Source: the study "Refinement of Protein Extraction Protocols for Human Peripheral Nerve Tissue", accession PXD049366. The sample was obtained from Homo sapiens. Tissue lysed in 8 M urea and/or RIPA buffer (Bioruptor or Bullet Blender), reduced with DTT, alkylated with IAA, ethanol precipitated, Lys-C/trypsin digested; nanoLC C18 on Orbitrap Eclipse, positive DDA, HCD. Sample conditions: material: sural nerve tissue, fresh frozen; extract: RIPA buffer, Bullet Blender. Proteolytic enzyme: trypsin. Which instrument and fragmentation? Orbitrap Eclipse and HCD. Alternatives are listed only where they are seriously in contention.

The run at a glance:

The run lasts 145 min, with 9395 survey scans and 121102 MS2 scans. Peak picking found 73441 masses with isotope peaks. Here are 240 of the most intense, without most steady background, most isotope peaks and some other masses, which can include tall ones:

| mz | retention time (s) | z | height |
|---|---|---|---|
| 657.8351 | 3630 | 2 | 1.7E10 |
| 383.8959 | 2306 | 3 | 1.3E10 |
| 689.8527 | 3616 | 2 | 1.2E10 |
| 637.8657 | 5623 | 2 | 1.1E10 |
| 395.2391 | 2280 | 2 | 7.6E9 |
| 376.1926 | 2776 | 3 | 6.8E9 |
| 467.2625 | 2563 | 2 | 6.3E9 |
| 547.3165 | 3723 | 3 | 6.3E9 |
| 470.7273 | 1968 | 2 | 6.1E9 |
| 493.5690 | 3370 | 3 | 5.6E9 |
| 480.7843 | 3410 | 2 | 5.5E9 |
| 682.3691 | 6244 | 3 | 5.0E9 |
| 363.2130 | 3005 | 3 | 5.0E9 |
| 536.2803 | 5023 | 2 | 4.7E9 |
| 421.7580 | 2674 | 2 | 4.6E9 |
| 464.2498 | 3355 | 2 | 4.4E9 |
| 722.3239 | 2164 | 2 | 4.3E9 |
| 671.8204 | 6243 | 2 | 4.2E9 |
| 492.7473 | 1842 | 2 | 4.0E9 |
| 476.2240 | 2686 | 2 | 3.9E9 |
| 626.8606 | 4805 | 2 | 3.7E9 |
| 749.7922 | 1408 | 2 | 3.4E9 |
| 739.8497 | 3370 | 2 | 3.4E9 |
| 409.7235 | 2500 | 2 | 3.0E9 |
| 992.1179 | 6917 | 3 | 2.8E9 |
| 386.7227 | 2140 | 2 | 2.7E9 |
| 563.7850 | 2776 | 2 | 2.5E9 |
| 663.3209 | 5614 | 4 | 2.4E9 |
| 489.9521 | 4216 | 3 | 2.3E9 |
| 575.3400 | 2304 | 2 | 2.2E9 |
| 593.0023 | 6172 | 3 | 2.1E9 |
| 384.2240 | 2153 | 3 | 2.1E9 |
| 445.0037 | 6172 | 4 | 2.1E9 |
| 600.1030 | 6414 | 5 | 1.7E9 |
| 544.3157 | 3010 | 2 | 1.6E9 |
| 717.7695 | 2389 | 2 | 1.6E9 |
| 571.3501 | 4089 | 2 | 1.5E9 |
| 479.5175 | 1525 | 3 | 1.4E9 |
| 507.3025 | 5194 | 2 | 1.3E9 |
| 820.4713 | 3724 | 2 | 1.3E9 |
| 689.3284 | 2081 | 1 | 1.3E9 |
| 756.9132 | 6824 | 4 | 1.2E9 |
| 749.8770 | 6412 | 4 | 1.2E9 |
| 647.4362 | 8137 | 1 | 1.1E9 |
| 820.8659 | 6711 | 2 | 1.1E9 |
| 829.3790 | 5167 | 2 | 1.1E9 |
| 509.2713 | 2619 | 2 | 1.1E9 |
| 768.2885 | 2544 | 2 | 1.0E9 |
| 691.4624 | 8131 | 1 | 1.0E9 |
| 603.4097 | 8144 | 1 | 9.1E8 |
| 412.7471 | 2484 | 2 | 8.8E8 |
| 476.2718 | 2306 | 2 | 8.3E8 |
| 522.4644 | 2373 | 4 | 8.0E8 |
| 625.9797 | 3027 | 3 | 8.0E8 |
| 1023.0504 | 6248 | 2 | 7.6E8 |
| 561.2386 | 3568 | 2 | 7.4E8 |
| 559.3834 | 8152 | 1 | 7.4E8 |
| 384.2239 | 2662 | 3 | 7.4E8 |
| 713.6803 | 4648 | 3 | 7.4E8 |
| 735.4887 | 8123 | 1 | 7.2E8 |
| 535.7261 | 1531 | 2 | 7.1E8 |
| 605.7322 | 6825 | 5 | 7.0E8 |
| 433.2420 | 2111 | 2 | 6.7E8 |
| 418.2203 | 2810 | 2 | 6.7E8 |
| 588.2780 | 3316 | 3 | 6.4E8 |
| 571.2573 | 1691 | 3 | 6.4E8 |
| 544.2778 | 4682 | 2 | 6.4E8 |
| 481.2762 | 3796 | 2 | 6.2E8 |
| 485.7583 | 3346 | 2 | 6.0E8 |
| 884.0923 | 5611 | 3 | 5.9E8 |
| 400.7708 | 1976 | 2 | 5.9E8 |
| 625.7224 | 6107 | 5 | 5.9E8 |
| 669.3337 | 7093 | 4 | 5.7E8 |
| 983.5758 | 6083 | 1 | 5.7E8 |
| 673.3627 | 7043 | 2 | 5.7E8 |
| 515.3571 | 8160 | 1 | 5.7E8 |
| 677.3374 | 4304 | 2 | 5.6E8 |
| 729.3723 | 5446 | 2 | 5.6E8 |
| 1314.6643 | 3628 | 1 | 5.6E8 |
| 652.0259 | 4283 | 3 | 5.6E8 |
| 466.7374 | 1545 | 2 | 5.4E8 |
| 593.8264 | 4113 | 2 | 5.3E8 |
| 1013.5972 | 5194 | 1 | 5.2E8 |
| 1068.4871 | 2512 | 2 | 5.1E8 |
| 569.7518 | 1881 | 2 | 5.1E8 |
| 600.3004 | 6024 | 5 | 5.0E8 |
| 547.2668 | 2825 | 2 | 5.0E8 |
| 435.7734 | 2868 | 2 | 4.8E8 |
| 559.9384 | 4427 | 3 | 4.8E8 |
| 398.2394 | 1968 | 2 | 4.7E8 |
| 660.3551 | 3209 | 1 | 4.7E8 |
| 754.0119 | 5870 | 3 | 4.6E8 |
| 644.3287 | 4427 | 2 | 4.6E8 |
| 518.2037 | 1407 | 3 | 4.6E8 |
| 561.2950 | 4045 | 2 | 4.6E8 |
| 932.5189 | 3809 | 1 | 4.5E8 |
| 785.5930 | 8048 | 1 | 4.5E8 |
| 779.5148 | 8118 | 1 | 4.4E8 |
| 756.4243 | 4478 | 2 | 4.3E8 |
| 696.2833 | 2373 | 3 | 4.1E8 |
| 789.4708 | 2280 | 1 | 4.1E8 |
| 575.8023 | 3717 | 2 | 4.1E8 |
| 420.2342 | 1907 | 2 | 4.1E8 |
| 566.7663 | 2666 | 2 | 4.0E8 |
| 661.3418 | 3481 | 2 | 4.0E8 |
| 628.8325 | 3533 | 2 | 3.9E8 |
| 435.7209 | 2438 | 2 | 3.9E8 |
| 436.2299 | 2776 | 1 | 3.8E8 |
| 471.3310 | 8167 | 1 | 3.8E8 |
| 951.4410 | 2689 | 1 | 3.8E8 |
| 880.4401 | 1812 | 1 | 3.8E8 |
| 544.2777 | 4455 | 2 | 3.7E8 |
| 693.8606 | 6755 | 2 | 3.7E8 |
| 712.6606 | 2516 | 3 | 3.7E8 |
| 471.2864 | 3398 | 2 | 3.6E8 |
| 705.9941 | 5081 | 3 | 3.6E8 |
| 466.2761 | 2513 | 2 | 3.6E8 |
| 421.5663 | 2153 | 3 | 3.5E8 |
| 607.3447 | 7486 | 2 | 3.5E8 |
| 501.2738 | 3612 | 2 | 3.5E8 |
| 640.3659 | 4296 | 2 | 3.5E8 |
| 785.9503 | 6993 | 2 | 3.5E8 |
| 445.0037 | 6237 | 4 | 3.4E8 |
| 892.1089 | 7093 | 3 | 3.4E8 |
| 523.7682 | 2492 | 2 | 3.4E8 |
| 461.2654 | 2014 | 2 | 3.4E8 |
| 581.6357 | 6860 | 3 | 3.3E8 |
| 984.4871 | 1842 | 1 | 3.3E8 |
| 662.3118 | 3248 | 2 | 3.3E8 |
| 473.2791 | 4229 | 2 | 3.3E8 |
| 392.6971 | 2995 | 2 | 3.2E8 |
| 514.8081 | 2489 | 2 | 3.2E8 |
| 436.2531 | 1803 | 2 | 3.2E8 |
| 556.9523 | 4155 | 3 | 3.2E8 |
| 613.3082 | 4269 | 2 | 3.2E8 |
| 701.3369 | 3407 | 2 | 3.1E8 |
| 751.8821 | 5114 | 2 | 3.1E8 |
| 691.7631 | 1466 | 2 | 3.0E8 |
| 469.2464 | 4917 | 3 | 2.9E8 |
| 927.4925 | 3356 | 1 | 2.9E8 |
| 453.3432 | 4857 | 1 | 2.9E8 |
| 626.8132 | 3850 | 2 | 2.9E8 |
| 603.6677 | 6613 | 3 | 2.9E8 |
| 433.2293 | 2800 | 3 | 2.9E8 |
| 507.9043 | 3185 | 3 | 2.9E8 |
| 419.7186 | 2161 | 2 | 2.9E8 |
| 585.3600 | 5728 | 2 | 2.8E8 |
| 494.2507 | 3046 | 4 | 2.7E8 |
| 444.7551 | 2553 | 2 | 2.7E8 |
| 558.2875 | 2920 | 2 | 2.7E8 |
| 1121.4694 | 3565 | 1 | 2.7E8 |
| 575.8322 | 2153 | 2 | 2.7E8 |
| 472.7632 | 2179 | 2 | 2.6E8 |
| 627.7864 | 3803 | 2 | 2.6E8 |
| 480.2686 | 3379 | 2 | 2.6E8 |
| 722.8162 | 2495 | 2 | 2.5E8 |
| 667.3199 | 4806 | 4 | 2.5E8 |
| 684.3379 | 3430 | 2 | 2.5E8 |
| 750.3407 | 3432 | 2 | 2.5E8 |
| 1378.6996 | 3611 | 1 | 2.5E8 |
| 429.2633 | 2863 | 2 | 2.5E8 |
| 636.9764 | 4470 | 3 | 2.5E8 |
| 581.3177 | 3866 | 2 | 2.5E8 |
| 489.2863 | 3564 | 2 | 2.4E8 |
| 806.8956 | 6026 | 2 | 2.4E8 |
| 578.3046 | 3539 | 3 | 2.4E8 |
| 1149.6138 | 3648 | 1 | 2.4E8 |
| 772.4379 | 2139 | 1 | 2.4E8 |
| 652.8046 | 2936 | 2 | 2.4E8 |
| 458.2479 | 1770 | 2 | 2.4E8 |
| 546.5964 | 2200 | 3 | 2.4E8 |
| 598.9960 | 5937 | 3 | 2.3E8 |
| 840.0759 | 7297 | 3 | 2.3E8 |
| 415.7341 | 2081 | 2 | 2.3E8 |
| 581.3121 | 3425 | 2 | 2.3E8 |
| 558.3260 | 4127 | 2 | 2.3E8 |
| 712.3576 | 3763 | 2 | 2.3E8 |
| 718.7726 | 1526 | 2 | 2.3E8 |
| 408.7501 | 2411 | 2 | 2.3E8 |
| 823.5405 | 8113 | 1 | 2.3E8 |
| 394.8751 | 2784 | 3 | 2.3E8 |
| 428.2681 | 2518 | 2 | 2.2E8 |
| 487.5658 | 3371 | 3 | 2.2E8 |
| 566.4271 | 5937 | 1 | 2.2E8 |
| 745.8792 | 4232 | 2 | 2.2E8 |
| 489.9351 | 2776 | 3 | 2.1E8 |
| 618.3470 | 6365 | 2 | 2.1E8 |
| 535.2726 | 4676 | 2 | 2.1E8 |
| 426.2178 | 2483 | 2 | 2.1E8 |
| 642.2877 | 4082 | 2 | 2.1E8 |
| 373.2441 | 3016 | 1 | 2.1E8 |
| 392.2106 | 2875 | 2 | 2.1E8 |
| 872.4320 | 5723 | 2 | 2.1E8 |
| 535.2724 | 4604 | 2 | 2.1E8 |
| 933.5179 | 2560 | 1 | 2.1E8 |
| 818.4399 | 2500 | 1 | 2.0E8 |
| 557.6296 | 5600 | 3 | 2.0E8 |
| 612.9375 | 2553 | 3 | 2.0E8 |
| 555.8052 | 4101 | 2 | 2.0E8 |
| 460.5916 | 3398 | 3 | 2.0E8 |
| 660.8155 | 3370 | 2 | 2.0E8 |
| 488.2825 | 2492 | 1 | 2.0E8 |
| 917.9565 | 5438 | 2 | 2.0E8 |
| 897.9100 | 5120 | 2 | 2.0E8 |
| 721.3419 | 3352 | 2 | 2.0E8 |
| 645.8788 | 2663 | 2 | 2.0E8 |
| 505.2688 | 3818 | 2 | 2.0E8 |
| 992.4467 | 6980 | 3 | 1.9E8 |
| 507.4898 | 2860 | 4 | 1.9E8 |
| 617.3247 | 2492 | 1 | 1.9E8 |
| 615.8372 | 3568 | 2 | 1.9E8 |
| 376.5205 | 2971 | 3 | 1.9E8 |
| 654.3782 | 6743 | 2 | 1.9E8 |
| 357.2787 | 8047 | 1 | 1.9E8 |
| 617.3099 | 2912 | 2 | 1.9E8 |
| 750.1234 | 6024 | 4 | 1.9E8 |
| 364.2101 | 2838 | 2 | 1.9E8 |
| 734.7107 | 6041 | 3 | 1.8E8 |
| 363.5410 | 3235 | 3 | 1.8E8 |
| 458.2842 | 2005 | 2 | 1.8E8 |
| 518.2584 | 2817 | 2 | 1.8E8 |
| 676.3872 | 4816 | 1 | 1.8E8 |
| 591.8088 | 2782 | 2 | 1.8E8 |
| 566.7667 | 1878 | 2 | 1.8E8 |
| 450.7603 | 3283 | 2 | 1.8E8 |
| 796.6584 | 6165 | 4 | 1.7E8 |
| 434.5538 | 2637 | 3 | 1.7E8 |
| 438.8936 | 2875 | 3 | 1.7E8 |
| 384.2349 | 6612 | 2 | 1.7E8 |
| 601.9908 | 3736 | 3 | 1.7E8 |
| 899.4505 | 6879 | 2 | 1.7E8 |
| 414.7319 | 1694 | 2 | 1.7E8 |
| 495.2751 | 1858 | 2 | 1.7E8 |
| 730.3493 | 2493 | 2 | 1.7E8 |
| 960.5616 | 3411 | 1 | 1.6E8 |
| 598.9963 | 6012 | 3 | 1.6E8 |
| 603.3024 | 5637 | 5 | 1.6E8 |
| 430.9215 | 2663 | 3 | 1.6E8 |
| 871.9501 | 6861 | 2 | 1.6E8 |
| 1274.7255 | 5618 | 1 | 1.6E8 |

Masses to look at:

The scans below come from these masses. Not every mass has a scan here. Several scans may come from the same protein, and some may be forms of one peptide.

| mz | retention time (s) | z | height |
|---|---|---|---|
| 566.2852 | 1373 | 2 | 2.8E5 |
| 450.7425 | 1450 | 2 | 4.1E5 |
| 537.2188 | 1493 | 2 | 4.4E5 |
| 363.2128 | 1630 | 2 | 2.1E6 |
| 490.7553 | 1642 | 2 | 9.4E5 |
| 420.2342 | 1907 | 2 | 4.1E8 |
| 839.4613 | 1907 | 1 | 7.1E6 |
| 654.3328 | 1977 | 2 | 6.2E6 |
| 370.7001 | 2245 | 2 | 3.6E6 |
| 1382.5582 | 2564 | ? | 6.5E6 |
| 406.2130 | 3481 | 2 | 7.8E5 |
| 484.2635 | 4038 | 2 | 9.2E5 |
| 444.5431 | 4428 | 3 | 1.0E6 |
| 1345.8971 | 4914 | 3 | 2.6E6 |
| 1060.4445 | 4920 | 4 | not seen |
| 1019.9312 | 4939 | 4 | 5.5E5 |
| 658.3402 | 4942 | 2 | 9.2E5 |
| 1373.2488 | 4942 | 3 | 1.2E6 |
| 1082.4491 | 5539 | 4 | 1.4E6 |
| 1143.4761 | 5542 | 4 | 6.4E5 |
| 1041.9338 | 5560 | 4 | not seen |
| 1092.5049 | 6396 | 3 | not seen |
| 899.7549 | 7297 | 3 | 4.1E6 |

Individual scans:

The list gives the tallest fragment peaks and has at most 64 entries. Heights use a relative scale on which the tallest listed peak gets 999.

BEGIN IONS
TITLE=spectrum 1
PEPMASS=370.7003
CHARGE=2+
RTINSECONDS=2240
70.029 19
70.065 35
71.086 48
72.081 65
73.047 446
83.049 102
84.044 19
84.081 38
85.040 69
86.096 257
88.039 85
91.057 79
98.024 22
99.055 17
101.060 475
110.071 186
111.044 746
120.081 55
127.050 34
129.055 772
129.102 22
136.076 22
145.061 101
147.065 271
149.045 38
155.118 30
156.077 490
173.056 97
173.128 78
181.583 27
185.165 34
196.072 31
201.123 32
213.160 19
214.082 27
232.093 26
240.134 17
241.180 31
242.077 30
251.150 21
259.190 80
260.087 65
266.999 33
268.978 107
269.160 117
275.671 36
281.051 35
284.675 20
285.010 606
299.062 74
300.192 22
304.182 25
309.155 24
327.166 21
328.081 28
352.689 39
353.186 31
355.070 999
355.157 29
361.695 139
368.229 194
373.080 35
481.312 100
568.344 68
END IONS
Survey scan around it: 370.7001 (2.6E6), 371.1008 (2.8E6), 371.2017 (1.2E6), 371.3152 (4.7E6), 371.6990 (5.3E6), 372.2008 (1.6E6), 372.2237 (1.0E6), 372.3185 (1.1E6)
Possible identities:
#1 DGSIVIH	fairly confident, 95%
Protein: Myelin protein P0 (MPZ, P25189)
Annotated peaks: 72.08 V immonium, 86.10 L/I immonium, 88.04 a1, 110.07 H immonium, 145.06 a2, 156.08 y1, 173.06 b2, 232.09 a3, 242.08 b3-H2O, 251.15 y2-H2O, 260.09 b3, 269.16 y2, 275.67 y5-H2O 2+, 284.68 y5 2+, 300.19 internal SIV, 304.18 y6-H2O 2+, 355.16 b4-H2O, 361.70 precursor-H2O 2+, 368.23 y3, 481.31 y4, 568.34 y5

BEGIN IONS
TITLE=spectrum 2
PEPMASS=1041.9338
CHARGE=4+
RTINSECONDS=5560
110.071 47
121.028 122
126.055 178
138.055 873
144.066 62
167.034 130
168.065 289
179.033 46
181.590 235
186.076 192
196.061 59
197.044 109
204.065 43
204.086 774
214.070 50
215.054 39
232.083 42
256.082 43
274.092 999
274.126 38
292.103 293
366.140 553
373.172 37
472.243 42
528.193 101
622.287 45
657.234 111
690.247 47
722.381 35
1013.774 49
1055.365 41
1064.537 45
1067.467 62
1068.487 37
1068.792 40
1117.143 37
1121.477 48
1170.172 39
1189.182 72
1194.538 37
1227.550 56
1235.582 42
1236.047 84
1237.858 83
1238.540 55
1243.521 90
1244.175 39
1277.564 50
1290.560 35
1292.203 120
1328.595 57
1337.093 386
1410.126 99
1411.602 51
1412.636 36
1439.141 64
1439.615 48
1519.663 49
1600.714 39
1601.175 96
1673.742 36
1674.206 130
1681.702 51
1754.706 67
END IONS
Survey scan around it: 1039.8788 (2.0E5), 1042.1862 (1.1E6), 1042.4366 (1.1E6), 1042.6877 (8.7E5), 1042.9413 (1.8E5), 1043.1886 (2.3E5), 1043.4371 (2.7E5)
Possible identities:
#1 DGSIVIHNLDYSDN(HexNAc3Hex4Fuc1NeuAc1)GTFTC(cam)DVK	fairly confident, 90%
Protein: Myelin protein P0 (MPZ, P25189)
Annotated peaks: 110.07 H immonium, 138.06 oxonium HexNAc fragment, 144.07 oxonium HexNAc fragment, 168.07 oxonium HexNAc-2H2O, 186.08 oxonium HexNAc-H2O, 204.09 oxonium HexNAc, 274.09 oxonium NeuAc-H2O, 292.10 oxonium NeuAc, 366.14 oxonium HexHexNAc, 373.17 b4, 472.24 b5, 528.19 oxonium Hex2HexNAc, 622.29 y5, 657.23 oxonium HexHexNAcNeuAc, 722.38 b7, 1064.54 b10, 1067.47 Y4 3+, 1121.48 Y5 3+, 1243.52 y11, 1337.09 Y1 2+, 1410.13 Y1+Fuc 2+, 1412.64 b13-NH3, 1519.66 Y3 2+, 1600.71 b15, 1681.70 Y5 2+

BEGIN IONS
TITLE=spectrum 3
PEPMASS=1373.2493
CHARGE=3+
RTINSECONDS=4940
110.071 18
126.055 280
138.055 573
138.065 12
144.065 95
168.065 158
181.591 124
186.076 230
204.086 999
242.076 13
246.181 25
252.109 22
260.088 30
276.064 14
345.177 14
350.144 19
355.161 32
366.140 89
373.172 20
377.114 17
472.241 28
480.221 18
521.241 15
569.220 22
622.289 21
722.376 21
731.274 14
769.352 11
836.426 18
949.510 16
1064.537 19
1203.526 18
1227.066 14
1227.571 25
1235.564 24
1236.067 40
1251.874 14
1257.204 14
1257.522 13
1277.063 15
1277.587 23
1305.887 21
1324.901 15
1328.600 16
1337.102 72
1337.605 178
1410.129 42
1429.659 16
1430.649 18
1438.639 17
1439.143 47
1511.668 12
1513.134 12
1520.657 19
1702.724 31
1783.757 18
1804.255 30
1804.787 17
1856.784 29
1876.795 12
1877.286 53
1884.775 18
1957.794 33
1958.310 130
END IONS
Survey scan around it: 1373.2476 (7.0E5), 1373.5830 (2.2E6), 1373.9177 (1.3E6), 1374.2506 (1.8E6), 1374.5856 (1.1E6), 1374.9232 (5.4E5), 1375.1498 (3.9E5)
Possible identities:
#1 DGSIVIHNLDYSDN(HexNAc5Hex3Fuc1)GTFTC(cam)DVK	fairly confident, 90%
Protein: Myelin protein P0 (MPZ, P25189)
Annotated peaks: 110.07 H immonium, 138.06 oxonium HexNAc fragment, 144.07 oxonium HexNAc fragment, 168.07 oxonium HexNAc-2H2O, 186.08 oxonium HexNAc-H2O, 204.09 oxonium HexNAc, 242.08 b3-H2O, 246.18 y2, 252.11 internal HN, 260.09 b3, 276.06 internal C(cam)D, 345.18 a4, 355.16 b4-H2O, 366.14 oxonium HexHexNAc, 373.17 b4, 377.11 internal TC(cam)D, 472.24 b5, 480.22 internal HNLD, 521.24 y4, 622.29 y5, 722.38 b7, 769.35 y6, 836.43 b8, 949.51 b9, 1064.54 b10, 1235.56 Y0 2+, 1236.07 Y0 2+ isotope, 1337.10 Y1 2+, 1337.61 Y1 2+ isotope, 1410.13 Y1+Fuc 2+, 1429.66 b13, 1438.64 Y2 2+, 1439.14 Y2 2+ isotope, 1511.67 Y2+Fuc 2+

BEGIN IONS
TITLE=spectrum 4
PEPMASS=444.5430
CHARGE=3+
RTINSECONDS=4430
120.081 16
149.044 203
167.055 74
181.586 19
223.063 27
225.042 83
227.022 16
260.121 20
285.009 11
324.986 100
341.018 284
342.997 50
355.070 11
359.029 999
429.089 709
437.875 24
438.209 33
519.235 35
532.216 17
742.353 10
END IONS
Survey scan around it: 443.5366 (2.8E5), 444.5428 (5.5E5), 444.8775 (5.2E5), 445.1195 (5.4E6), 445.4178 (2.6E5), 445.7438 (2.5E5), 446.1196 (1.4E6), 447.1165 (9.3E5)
Possible identities:
#1 WTQVNPSPSC(cam)R	tentative, 60%
Protein: Retinal-specific phospholipid-transporting ATPase ABCA4 (ABCA4, P78363), if the peptide is right
Annotated peaks: 260.12 y4 2+, 519.24 y4

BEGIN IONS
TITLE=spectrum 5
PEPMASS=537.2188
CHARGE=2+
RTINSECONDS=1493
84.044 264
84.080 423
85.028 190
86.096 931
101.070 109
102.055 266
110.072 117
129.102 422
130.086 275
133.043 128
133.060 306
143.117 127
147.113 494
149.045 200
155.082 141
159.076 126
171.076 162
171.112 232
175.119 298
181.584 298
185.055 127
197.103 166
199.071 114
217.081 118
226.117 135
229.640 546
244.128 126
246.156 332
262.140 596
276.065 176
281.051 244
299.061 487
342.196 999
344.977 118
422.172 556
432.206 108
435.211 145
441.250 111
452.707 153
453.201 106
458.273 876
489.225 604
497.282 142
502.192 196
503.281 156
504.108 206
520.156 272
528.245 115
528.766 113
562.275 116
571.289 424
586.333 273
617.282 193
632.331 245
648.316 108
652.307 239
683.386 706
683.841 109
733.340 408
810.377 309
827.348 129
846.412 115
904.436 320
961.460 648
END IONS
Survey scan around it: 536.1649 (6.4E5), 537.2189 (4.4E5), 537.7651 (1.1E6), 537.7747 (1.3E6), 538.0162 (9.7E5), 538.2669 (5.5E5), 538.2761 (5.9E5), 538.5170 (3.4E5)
Possible identities:
#1 (pyro)-QESEQGPC(cam)R	fairly confident, 90%
Protein: Insulin-like growth factor-binding protein 5 (IGFBP5, P24593)
Annotated peaks: 84.04 a1, 101.07 Q immonium, 102.06 E immonium, 133.04 C(cam) immonium, 175.12 y1, 432.21 y3, 489.23 y4, 617.28 y5

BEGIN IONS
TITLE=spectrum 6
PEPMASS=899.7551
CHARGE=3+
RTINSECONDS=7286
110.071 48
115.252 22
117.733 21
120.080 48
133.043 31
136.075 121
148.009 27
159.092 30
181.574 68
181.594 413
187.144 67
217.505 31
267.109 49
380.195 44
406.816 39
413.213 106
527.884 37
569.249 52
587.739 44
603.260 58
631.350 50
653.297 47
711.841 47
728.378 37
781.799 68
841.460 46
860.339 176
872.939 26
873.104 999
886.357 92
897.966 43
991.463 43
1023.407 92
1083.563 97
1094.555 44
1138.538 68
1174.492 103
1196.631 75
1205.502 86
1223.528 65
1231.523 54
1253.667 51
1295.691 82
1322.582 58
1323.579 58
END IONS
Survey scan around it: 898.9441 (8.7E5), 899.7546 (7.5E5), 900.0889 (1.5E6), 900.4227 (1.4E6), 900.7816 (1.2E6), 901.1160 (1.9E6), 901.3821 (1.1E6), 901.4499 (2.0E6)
Possible identities: unassigned

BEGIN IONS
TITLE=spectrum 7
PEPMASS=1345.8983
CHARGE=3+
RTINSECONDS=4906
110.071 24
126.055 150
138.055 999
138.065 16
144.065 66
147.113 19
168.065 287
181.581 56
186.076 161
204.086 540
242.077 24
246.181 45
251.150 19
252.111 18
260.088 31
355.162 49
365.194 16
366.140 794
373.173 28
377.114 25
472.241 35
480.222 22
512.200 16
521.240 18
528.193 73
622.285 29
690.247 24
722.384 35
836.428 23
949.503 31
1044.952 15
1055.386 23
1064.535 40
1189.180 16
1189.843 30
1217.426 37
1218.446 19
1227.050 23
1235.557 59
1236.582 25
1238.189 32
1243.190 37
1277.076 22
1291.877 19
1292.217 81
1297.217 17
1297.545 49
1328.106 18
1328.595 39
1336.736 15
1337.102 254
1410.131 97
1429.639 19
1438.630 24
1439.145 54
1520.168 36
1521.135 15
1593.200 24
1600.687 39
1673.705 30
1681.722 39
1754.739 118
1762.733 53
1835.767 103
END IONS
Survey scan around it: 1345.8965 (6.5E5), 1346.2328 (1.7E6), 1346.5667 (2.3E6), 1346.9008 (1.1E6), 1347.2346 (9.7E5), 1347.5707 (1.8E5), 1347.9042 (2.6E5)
Possible identities:
#1 DGSIVIHNLDYSDN(HexNAc3Hex5Fuc1)GTFTC(cam)DVK	fairly confident, 90%
Protein: Myelin protein P0 (MPZ, P25189)
Annotated peaks: 110.07 H immonium, 138.06 oxonium HexNAc fragment, 144.07 oxonium HexNAc fragment, 147.11 y1, 168.07 oxonium HexNAc-2H2O, 186.08 oxonium HexNAc-H2O, 204.09 oxonium HexNAc, 242.08 b3-H2O, 246.18 y2, 251.15 internal IH, 252.11 internal HN, 260.09 b3, 355.16 b4-H2O, 365.19 internal IHN, 366.14 oxonium HexHexNAc, 373.17 b4, 377.11 internal TC(cam)D, 472.24 b5, 480.22 internal HNLD, 512.20 oxonium HexHexNAcFuc, 521.24 y4, 528.19 oxonium Hex2HexNAc, 622.29 y5, 722.38 b7, 836.43 b8, 949.50 b9, 1064.54 b10, 1235.56 Y0 2+, 1337.10 Y1 2+, 1410.13 Y1+Fuc 2+, 1438.63 Y2 2+, 1600.69 Y4 2+, 1681.72 Y5 2+

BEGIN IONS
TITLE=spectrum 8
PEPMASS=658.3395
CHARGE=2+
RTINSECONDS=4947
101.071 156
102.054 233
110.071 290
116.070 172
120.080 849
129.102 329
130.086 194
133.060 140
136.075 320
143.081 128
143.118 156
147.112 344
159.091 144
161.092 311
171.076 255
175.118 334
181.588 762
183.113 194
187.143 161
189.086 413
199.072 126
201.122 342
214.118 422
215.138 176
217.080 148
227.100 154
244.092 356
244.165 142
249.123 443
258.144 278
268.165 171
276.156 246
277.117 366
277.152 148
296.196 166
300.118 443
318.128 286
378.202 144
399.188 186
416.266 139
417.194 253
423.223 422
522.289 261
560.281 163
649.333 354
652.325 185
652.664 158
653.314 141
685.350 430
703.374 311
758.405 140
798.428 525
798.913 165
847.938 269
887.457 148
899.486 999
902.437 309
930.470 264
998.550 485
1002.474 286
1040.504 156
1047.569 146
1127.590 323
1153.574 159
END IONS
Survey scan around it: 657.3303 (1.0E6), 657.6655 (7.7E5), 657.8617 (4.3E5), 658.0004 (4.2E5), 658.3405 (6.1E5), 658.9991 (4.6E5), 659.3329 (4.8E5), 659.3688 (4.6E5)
Possible identities:
#1 TSQ(deam)VTLYVFEK	confident, 99%
Protein: Myelin protein P0 (MPZ, P25189)
Annotated peaks: 102.05 E immonium, 120.08 F immonium, 129.10 y1-H2O, 130.09 y1-NH3, 136.08 Y immonium, 147.11 y1, 161.09 a2, 171.08 b2-H2O, 183.11 internal VT-H2O, 187.14 internal TL-CO, 189.09 b2, 199.07 internal SQ(deam)-H2O, 201.12 internal VT, 215.14 internal TL, 217.08 internal SQ(deam), 249.12 internal FE-CO, 258.14 y2-H2O, 276.16 y2, 277.12 internal FE, 277.15 internal LY, 300.12 b3-H2O, 318.13 b3, 378.20 internal TLY, 399.19 b4-H2O, 417.19 b4, 423.22 y3, 522.29 y4, 649.33 precursor-H2O 2+, 685.35 y5, 798.43 y6, 899.49 y7, 998.55 y8, 1127.59 y9

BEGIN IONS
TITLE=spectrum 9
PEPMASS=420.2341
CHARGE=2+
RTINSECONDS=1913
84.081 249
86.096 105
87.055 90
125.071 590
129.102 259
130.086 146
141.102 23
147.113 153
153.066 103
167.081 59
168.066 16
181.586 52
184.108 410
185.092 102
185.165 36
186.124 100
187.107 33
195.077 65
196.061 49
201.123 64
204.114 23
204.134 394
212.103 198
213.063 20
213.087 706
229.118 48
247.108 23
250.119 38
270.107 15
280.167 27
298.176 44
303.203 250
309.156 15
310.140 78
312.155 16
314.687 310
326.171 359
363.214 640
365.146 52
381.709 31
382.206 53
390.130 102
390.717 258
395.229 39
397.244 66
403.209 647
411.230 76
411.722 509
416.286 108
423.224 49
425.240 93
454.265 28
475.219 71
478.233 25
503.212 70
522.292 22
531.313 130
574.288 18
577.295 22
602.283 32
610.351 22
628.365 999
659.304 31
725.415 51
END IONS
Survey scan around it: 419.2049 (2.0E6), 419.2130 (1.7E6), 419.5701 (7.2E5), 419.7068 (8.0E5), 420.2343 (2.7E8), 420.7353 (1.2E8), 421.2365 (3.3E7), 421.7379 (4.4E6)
Possible identities:
#1 NPPDIVGK	confident, 99%
Protein: Myelin protein P0 (MPZ, P25189)
Annotated peaks: 84.08 K-NH3 immonium, 86.10 L/I immonium, 87.06 a1, 129.10 y1-H2O, 130.09 y1-NH3, 147.11 y1, 184.11 a2, 185.09 internal PD-CO, 186.12 y2-H2O, 187.11 y2-NH3, 195.08 b2-NH3, 201.12 internal DI-CO, 204.13 y2, 212.10 b2, 213.09 internal PD, 229.12 internal DI, 303.20 y3, 309.16 b3, 310.14 internal PPD, 314.69 y6 2+, 326.17 internal PDI, 363.21 y7 2+, 411.23 precursor-H2O 2+, 411.72 precursor-NH3 2+, 416.29 y4, 423.22 internal PPDI, 425.24 internal PDIV, 522.29 internal PPDIV, 531.31 y5, 610.35 y6-H2O, 628.37 y6, 725.42 y7

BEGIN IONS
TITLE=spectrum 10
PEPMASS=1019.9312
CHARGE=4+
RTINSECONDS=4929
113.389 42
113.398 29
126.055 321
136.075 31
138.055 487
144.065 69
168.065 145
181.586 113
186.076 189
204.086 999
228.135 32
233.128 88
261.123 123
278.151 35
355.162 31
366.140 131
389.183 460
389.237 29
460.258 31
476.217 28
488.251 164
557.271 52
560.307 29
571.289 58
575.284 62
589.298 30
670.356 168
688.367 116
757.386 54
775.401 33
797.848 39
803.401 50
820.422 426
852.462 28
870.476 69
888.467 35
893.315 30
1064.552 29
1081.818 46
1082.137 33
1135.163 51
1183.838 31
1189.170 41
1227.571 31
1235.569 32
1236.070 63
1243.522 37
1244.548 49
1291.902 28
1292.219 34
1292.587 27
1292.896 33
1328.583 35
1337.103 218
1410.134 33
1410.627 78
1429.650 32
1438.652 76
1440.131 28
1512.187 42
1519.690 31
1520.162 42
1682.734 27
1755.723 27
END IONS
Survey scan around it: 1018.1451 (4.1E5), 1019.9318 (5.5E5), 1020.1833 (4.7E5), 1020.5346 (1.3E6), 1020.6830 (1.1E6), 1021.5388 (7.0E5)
Possible identities: not identified

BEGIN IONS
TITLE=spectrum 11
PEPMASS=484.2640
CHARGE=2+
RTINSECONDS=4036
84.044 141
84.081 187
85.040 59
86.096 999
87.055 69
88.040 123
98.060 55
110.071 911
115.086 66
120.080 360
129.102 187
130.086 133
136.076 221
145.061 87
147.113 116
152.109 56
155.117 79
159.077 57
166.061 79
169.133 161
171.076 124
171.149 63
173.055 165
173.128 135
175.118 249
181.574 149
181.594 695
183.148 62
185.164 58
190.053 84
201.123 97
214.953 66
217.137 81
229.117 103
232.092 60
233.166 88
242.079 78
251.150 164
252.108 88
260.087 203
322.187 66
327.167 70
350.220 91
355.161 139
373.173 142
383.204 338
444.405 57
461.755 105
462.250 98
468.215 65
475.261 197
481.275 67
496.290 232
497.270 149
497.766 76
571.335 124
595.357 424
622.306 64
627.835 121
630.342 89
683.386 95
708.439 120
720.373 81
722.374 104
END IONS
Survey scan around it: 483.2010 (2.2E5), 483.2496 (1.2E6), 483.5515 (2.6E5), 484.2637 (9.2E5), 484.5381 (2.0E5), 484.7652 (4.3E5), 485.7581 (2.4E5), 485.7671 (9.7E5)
Relative to scan 1, this peptide measures about 227.13 Da heavier. The peaks in common include that scan's b2 and b3. Moved by the same mass: scan 1's y1 to 383.20 (y3 here), y2 to 496.29 (y4 here), y3 to 595.36 (y5 here), y4 to 708.44 (y6 here).
Possible identities:
#1 DGSIVIHNL	confident, 99%
Protein: Myelin protein P0 (MPZ, P25189)
Annotated peaks: 86.10 L/I immonium, 87.06 N immonium, 88.04 a1, 110.07 H immonium, 145.06 a2, 173.06 b2, 173.13 internal SI-CO, 201.12 internal SI, 229.12 y2-NH3, 232.09 a3, 242.08 b3-H2O, 251.15 internal IH, 252.11 internal HN, 260.09 b3, 350.22 internal VIH, 355.16 b4-H2O, 373.17 b4, 383.20 y3, 475.26 precursor-H2O 2+, 496.29 y4, 595.36 y5, 708.44 y6, 722.37 b7

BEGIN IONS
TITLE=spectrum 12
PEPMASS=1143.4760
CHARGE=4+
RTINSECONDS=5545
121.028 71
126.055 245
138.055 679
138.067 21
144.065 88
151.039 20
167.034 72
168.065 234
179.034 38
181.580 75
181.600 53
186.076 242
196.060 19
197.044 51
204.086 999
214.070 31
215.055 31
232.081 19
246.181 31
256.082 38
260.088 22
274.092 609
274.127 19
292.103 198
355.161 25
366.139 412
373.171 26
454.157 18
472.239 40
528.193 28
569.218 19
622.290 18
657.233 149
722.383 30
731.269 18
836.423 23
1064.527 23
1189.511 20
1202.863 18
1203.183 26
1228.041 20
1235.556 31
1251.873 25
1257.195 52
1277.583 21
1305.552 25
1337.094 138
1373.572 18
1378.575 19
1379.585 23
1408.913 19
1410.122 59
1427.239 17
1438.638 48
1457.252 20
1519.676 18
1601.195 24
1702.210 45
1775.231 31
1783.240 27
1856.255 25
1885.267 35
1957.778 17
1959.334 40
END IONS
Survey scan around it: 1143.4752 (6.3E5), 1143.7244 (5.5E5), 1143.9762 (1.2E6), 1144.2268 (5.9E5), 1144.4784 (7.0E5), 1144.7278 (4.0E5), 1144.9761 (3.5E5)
Possible identities:
#1 DGSIVIHNLDYSDN(HexNAc5Hex4Fuc1NeuAc1)GTFTC(cam)DVK	fairly confident, 90%
Protein: Myelin protein P0 (MPZ, P25189)
Annotated peaks: 138.06 oxonium HexNAc fragment, 144.07 oxonium HexNAc fragment, 168.07 oxonium HexNAc-2H2O, 186.08 oxonium HexNAc-H2O, 204.09 oxonium HexNAc, 246.18 y2, 260.09 b3, 274.09 oxonium NeuAc-H2O, 292.10 oxonium NeuAc, 355.16 b4-H2O, 366.14 oxonium HexHexNAc, 373.17 b4, 472.24 b5, 528.19 oxonium Hex2HexNAc, 622.29 y5, 657.23 oxonium HexHexNAcNeuAc, 722.38 b7, 836.42 b8, 1064.53 b10, 1235.56 Y0 2+, 1337.09 Y1 2+, 1410.12 Y1+Fuc 2+, 1438.64 Y2 2+, 1519.68 Y3 2+

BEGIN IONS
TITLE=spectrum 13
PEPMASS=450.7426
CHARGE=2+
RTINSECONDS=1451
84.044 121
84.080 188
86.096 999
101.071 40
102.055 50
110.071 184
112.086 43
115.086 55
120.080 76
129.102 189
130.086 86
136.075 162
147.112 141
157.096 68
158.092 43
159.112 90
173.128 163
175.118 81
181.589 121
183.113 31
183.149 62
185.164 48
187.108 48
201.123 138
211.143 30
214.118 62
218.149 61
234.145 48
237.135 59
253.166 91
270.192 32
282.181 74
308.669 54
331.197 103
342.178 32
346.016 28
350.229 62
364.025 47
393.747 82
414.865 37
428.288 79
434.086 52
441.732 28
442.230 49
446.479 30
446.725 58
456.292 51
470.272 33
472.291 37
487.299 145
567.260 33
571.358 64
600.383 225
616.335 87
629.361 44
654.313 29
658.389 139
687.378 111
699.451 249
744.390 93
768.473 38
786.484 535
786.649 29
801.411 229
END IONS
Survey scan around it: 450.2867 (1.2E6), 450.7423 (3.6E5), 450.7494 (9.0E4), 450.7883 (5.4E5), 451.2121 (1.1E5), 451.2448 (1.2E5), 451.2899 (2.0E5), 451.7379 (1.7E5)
Possible identities:
#1 VGDSNPIAK	confident, 99%
Protein: Claudin-19 (CLDN19, Q8N6F1)
Annotated peaks: 84.08 K-NH3 immonium, 86.10 L/I immonium, 129.10 a2, 130.09 y1-NH3, 147.11 y1, 157.10 b2, 201.12 y2-NH3, 218.15 y2, 282.18 internal PIA, 428.29 y4, 441.73 precursor-H2O 2+, 442.23 precursor-NH3 2+, 629.36 y6, 744.39 y7, 801.41 y8
Likely interfering peptide: ISVIRPSK (2+, m/z 450.29): 234.15 y2, 331.20 y3, 487.30 y4, 600.38 y5, 699.45 y6, 786.48 y7

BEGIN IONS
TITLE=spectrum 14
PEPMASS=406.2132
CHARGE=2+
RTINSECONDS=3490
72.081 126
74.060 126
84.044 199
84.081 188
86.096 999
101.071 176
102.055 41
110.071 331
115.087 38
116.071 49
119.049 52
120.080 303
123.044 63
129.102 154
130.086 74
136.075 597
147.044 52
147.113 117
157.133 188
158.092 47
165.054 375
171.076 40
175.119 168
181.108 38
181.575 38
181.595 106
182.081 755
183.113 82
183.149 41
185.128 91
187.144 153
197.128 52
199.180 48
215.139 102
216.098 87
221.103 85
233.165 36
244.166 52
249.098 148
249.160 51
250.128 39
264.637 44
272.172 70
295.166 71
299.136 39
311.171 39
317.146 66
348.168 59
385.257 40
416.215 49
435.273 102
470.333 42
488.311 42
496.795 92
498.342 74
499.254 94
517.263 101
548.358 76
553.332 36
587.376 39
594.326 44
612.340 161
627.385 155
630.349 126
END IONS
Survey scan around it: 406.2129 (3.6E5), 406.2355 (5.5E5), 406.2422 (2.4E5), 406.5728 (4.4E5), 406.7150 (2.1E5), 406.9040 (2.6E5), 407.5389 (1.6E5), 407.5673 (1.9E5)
Possible identities:
#1 TSQVTLY	fairly confident, 90%
Protein: Myelin protein P0 (MPZ, P25189)
Annotated peaks: 72.08 V immonium, 74.06 a1, 84.04 Q-NH3 immonium, 86.10 L/I immonium, 101.07 Q immonium, 136.08 Y immonium, 171.08 b2-H2O, 182.08 y1, 187.14 internal TL-CO, 197.13 internal TL-H2O, 215.14 internal TL, 216.10 internal SQ, 295.17 y2, 299.14 b3-H2O, 317.15 b3, 416.22 b4, 499.25 b5-H2O, 517.26 b5, 612.34 b6-H2O, 630.35 b6

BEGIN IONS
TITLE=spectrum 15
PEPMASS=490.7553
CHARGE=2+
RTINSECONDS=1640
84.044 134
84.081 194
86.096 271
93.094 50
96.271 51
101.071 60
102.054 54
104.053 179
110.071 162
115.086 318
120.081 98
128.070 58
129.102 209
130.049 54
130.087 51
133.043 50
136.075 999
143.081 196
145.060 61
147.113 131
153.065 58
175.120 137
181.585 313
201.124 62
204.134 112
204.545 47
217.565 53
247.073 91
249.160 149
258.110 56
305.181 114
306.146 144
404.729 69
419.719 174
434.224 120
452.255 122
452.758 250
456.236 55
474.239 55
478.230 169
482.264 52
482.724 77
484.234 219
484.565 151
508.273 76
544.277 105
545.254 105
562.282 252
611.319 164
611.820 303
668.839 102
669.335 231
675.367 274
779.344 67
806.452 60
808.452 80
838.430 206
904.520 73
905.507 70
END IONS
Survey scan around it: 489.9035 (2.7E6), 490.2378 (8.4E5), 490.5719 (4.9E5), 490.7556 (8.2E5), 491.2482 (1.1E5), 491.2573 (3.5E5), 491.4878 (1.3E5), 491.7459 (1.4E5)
Possible identities:
#1 AAYLQETGK	confident, 99%
Protein: Annexin A1 (ANXA1, P04083)
Annotated peaks: 84.04 E-H2O immonium, 84.08 K-NH3 immonium, 86.10 L/I immonium, 101.07 Q immonium, 102.05 E immonium, 115.09 a2, 129.10 y1-H2O, 130.09 y1-NH3, 136.08 Y immonium, 143.08 b2, 147.11 y1, 204.13 y2, 258.11 internal QE, 305.18 y3, 306.15 b3, 419.72 y7 2+, 434.22 y4, 544.28 y5-H2O, 545.25 y5-NH3, 562.28 y5, 675.37 y6, 838.43 y7

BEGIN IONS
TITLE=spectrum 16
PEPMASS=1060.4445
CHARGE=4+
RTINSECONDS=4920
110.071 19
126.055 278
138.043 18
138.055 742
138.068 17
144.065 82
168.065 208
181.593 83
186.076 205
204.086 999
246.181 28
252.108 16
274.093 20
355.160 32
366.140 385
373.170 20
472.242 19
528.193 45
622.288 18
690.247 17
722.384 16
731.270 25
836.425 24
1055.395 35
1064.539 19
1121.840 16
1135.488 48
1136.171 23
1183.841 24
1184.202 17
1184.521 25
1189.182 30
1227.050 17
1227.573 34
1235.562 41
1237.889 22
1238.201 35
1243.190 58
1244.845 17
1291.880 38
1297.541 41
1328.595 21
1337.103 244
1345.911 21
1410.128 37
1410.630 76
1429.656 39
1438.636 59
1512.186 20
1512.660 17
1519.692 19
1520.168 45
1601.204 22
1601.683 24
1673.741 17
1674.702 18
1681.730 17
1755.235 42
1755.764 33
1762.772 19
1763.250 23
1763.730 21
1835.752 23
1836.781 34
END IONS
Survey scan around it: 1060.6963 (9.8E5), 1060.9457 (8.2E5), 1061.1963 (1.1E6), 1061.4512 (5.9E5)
Possible identities:
#1 DGSIVIHNLDYSDN(HexNAc4Hex5Fuc1)GTFTC(cam)DVK	fairly confident, 90%
Protein: Myelin protein P0 (MPZ, P25189)
Annotated peaks: 110.07 H immonium, 138.06 oxonium HexNAc fragment, 144.07 oxonium HexNAc fragment, 168.07 oxonium HexNAc-2H2O, 186.08 oxonium HexNAc-H2O, 204.09 oxonium HexNAc, 246.18 y2, 252.11 internal HN, 355.16 b4-H2O, 366.14 oxonium HexHexNAc, 373.17 b4, 472.24 b5, 528.19 oxonium Hex2HexNAc, 622.29 y5, 722.38 b7, 836.43 b8, 1064.54 b10, 1235.56 Y0 2+, 1337.10 Y1 2+, 1410.13 Y1+Fuc 2+, 1410.63 Y1+Fuc 2+ isotope, 1429.66 b13, 1438.64 Y2 2+, 1681.73 Y5 2+

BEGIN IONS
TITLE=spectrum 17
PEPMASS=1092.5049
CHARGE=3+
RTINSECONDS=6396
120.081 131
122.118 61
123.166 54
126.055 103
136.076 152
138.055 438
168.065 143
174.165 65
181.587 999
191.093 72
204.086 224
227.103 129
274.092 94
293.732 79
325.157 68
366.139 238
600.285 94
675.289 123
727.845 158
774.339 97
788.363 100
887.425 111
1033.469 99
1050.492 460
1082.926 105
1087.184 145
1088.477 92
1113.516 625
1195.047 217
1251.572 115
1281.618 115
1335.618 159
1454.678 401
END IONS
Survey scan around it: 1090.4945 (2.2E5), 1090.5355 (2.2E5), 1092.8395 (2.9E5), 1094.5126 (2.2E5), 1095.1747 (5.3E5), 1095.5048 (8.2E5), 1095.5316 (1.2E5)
Possible identities:
#1 VNC(cam)TAEVLYPSTGQETAPEVNFTFEGETGK	tentative, 60%
Protein: Latexin (LXN, Q9BS40), if the peptide is right
Annotated peaks: 120.08 F immonium, 136.08 Y immonium, 227.10 internal PE, 675.29 b6, 727.85 y13 2+, 774.34 b7, 887.43 b8, 1033.47 b9-NH3, 1050.49 b9, 1113.52 y21 2+, 1195.05 y22 2+, 1251.57 y23 2+, 1335.62 b12, 1454.68 y13

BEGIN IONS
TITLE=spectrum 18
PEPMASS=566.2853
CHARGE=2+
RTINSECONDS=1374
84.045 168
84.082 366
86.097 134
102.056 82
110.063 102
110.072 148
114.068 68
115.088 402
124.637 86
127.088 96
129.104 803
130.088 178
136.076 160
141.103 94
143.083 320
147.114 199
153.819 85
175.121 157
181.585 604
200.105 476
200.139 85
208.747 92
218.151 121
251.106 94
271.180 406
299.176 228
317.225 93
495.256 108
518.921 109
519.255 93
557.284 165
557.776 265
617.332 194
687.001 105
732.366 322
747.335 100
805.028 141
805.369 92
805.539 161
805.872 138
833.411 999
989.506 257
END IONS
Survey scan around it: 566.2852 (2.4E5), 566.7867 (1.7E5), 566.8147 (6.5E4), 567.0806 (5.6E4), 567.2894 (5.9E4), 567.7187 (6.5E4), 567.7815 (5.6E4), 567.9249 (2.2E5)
Possible identities:
#1 AAGVTDGNEVAK	confident, 99%
Protein: Adenosine 5'-monophosphoramidase HINT2 (HINT2, Q9BX68)
Annotated peaks: 84.05 E-H2O immonium, 84.08 K-NH3 immonium, 102.06 E immonium, 115.09 a2, 129.10 y1-H2O, 130.09 y1-NH3, 143.08 b2, 147.11 y1, 200.11 b3, 218.15 y2, 271.18 a4, 299.18 b4, 317.23 y3, 495.26 y10 2+, 557.28 precursor-H2O 2+, 557.78 precursor-NH3 2+, 617.33 y6, 732.37 y7, 833.41 y8, 989.51 y10

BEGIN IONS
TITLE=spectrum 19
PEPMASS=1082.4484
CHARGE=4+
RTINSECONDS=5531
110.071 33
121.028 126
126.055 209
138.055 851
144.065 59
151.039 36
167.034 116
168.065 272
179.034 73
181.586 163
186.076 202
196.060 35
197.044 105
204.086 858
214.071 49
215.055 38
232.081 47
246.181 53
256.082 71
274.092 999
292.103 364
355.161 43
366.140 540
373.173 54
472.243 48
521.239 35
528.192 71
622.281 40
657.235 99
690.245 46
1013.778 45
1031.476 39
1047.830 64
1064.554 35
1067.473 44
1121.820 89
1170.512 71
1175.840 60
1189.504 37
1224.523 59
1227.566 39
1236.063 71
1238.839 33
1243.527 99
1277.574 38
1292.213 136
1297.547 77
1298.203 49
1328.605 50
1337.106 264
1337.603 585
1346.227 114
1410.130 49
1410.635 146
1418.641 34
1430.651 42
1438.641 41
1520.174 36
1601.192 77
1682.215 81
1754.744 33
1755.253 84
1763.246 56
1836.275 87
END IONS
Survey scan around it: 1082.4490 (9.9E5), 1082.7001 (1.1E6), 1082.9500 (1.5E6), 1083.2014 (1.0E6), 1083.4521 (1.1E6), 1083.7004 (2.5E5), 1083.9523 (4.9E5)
Possible identities:
#1 DGSIVIHNLDYSDN(HexNAc3Hex5Fuc1NeuAc1)GTFTC(cam)DVK	fairly confident, 90%
Protein: Myelin protein P0 (MPZ, P25189)
Annotated peaks: 110.07 H immonium, 138.06 oxonium HexNAc fragment, 144.07 oxonium HexNAc fragment, 168.07 oxonium HexNAc-2H2O, 186.08 oxonium HexNAc-H2O, 204.09 oxonium HexNAc, 246.18 y2, 274.09 oxonium NeuAc-H2O, 292.10 oxonium NeuAc, 355.16 b4-H2O, 366.14 oxonium HexHexNAc, 373.17 b4, 472.24 b5, 521.24 y4, 528.19 oxonium Hex2HexNAc, 622.28 y5, 657.24 oxonium HexHexNAcNeuAc, 1067.47 Y4 3+, 1243.53 y11, 1337.11 Y1 2+, 1337.60 Y1 2+ isotope, 1410.13 Y1+Fuc 2+, 1410.64 Y1+Fuc 2+ isotope, 1438.64 Y2 2+

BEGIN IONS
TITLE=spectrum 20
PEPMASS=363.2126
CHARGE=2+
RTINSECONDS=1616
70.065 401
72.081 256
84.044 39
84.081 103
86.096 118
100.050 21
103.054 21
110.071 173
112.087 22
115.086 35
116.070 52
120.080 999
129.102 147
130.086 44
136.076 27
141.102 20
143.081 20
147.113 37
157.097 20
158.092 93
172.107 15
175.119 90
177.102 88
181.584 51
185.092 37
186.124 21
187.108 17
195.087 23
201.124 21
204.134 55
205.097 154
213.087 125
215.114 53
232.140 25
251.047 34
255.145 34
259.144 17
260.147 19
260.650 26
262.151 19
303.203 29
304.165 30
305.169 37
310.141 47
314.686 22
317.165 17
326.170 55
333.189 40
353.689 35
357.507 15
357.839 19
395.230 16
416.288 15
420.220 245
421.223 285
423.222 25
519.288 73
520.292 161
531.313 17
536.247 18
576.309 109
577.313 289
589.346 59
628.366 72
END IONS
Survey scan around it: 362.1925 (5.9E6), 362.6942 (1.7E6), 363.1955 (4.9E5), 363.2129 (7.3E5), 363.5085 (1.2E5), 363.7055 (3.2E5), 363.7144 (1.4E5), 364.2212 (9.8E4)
Compared with scan 9, this peptide measures about 114.04 Da lighter. Recurring here: scan 9's y1, y2, y3, y4, y5, y6 and y6 2+.
Possible identities:
#1 PPDIVGK	fairly confident, 95%
Protein: Myelin protein P0 (MPZ, P25189)
Annotated peaks: 70.07 P immonium, 72.08 V immonium, 84.08 K-NH3 immonium, 86.10 L/I immonium, 129.10 y1-H2O, 130.09 y1-NH3, 147.11 y1, 177.10 b2-H2O, 186.12 y2-H2O, 187.11 y2-NH3, 204.13 y2, 303.20 y3, 310.14 b3, 314.69 y6 2+, 326.17 internal PDI, 395.23 a4, 416.29 y4, 423.22 b4, 531.31 y5, 628.37 y6

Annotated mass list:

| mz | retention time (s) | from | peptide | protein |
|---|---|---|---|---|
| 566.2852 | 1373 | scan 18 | AAGVTDGNEVAK | HINT2 |
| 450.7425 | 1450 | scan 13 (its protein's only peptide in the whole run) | VGDSNPIAK | CLDN19 (rests on one peptide) |
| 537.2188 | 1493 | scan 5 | (pyro)-QESEQGPC(cam)R | IGFBP5 |
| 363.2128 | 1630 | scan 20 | PPDIVGK | MPZ |
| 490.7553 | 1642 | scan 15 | AAYLQETGK | ANXA1 |
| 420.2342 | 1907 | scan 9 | NPPDIVGK | MPZ |
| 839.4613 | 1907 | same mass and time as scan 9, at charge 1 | NPPDIVGK | MPZ |
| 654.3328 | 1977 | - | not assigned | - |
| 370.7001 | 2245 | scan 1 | DGSIVIH | MPZ |
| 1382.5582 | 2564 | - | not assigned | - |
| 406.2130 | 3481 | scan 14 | TSQVTLY | MPZ |
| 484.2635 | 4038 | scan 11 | DGSIVIHNL | MPZ |
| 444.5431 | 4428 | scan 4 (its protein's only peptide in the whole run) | WTQVNPSPSC(cam)R (uncertain) | ABCA4, if the peptide is right (rests on one peptide) |
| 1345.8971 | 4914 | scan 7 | DGSIVIHNLDYSDN(HexNAc3Hex5Fuc1)GTFTC(cam)DVK | MPZ |
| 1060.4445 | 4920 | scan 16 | DGSIVIHNLDYSDN(HexNAc4Hex5Fuc1)GTFTC(cam)DVK | MPZ |
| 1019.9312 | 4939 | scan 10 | not assigned | - |
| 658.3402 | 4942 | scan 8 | TSQ(deam)VTLYVFEK | MPZ |
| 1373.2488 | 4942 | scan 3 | DGSIVIHNLDYSDN(HexNAc5Hex3Fuc1)GTFTC(cam)DVK | MPZ |
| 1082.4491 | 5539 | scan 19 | DGSIVIHNLDYSDN(HexNAc3Hex5Fuc1NeuAc1)GTFTC(cam)DVK | MPZ |
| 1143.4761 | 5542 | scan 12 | DGSIVIHNLDYSDN(HexNAc5Hex4Fuc1NeuAc1)GTFTC(cam)DVK | MPZ |
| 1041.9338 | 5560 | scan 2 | DGSIVIHNLDYSDN(HexNAc3Hex4Fuc1NeuAc1)GTFTC(cam)DVK | MPZ |
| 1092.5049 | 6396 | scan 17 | VNC(cam)TAEVLYPSTGQETAPEVNFTFEGETGK (uncertain) | LXN, if the peptide is right |
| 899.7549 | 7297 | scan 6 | not assigned | - |

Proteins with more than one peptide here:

- Scans 1, 2, 3, 7, 8, 9, 11, 12, 14, 16, 19 and 20: 7 peptides of Myelin protein P0 (MPZ, P25189). These scans cover residues 109-149 of its 248 residues.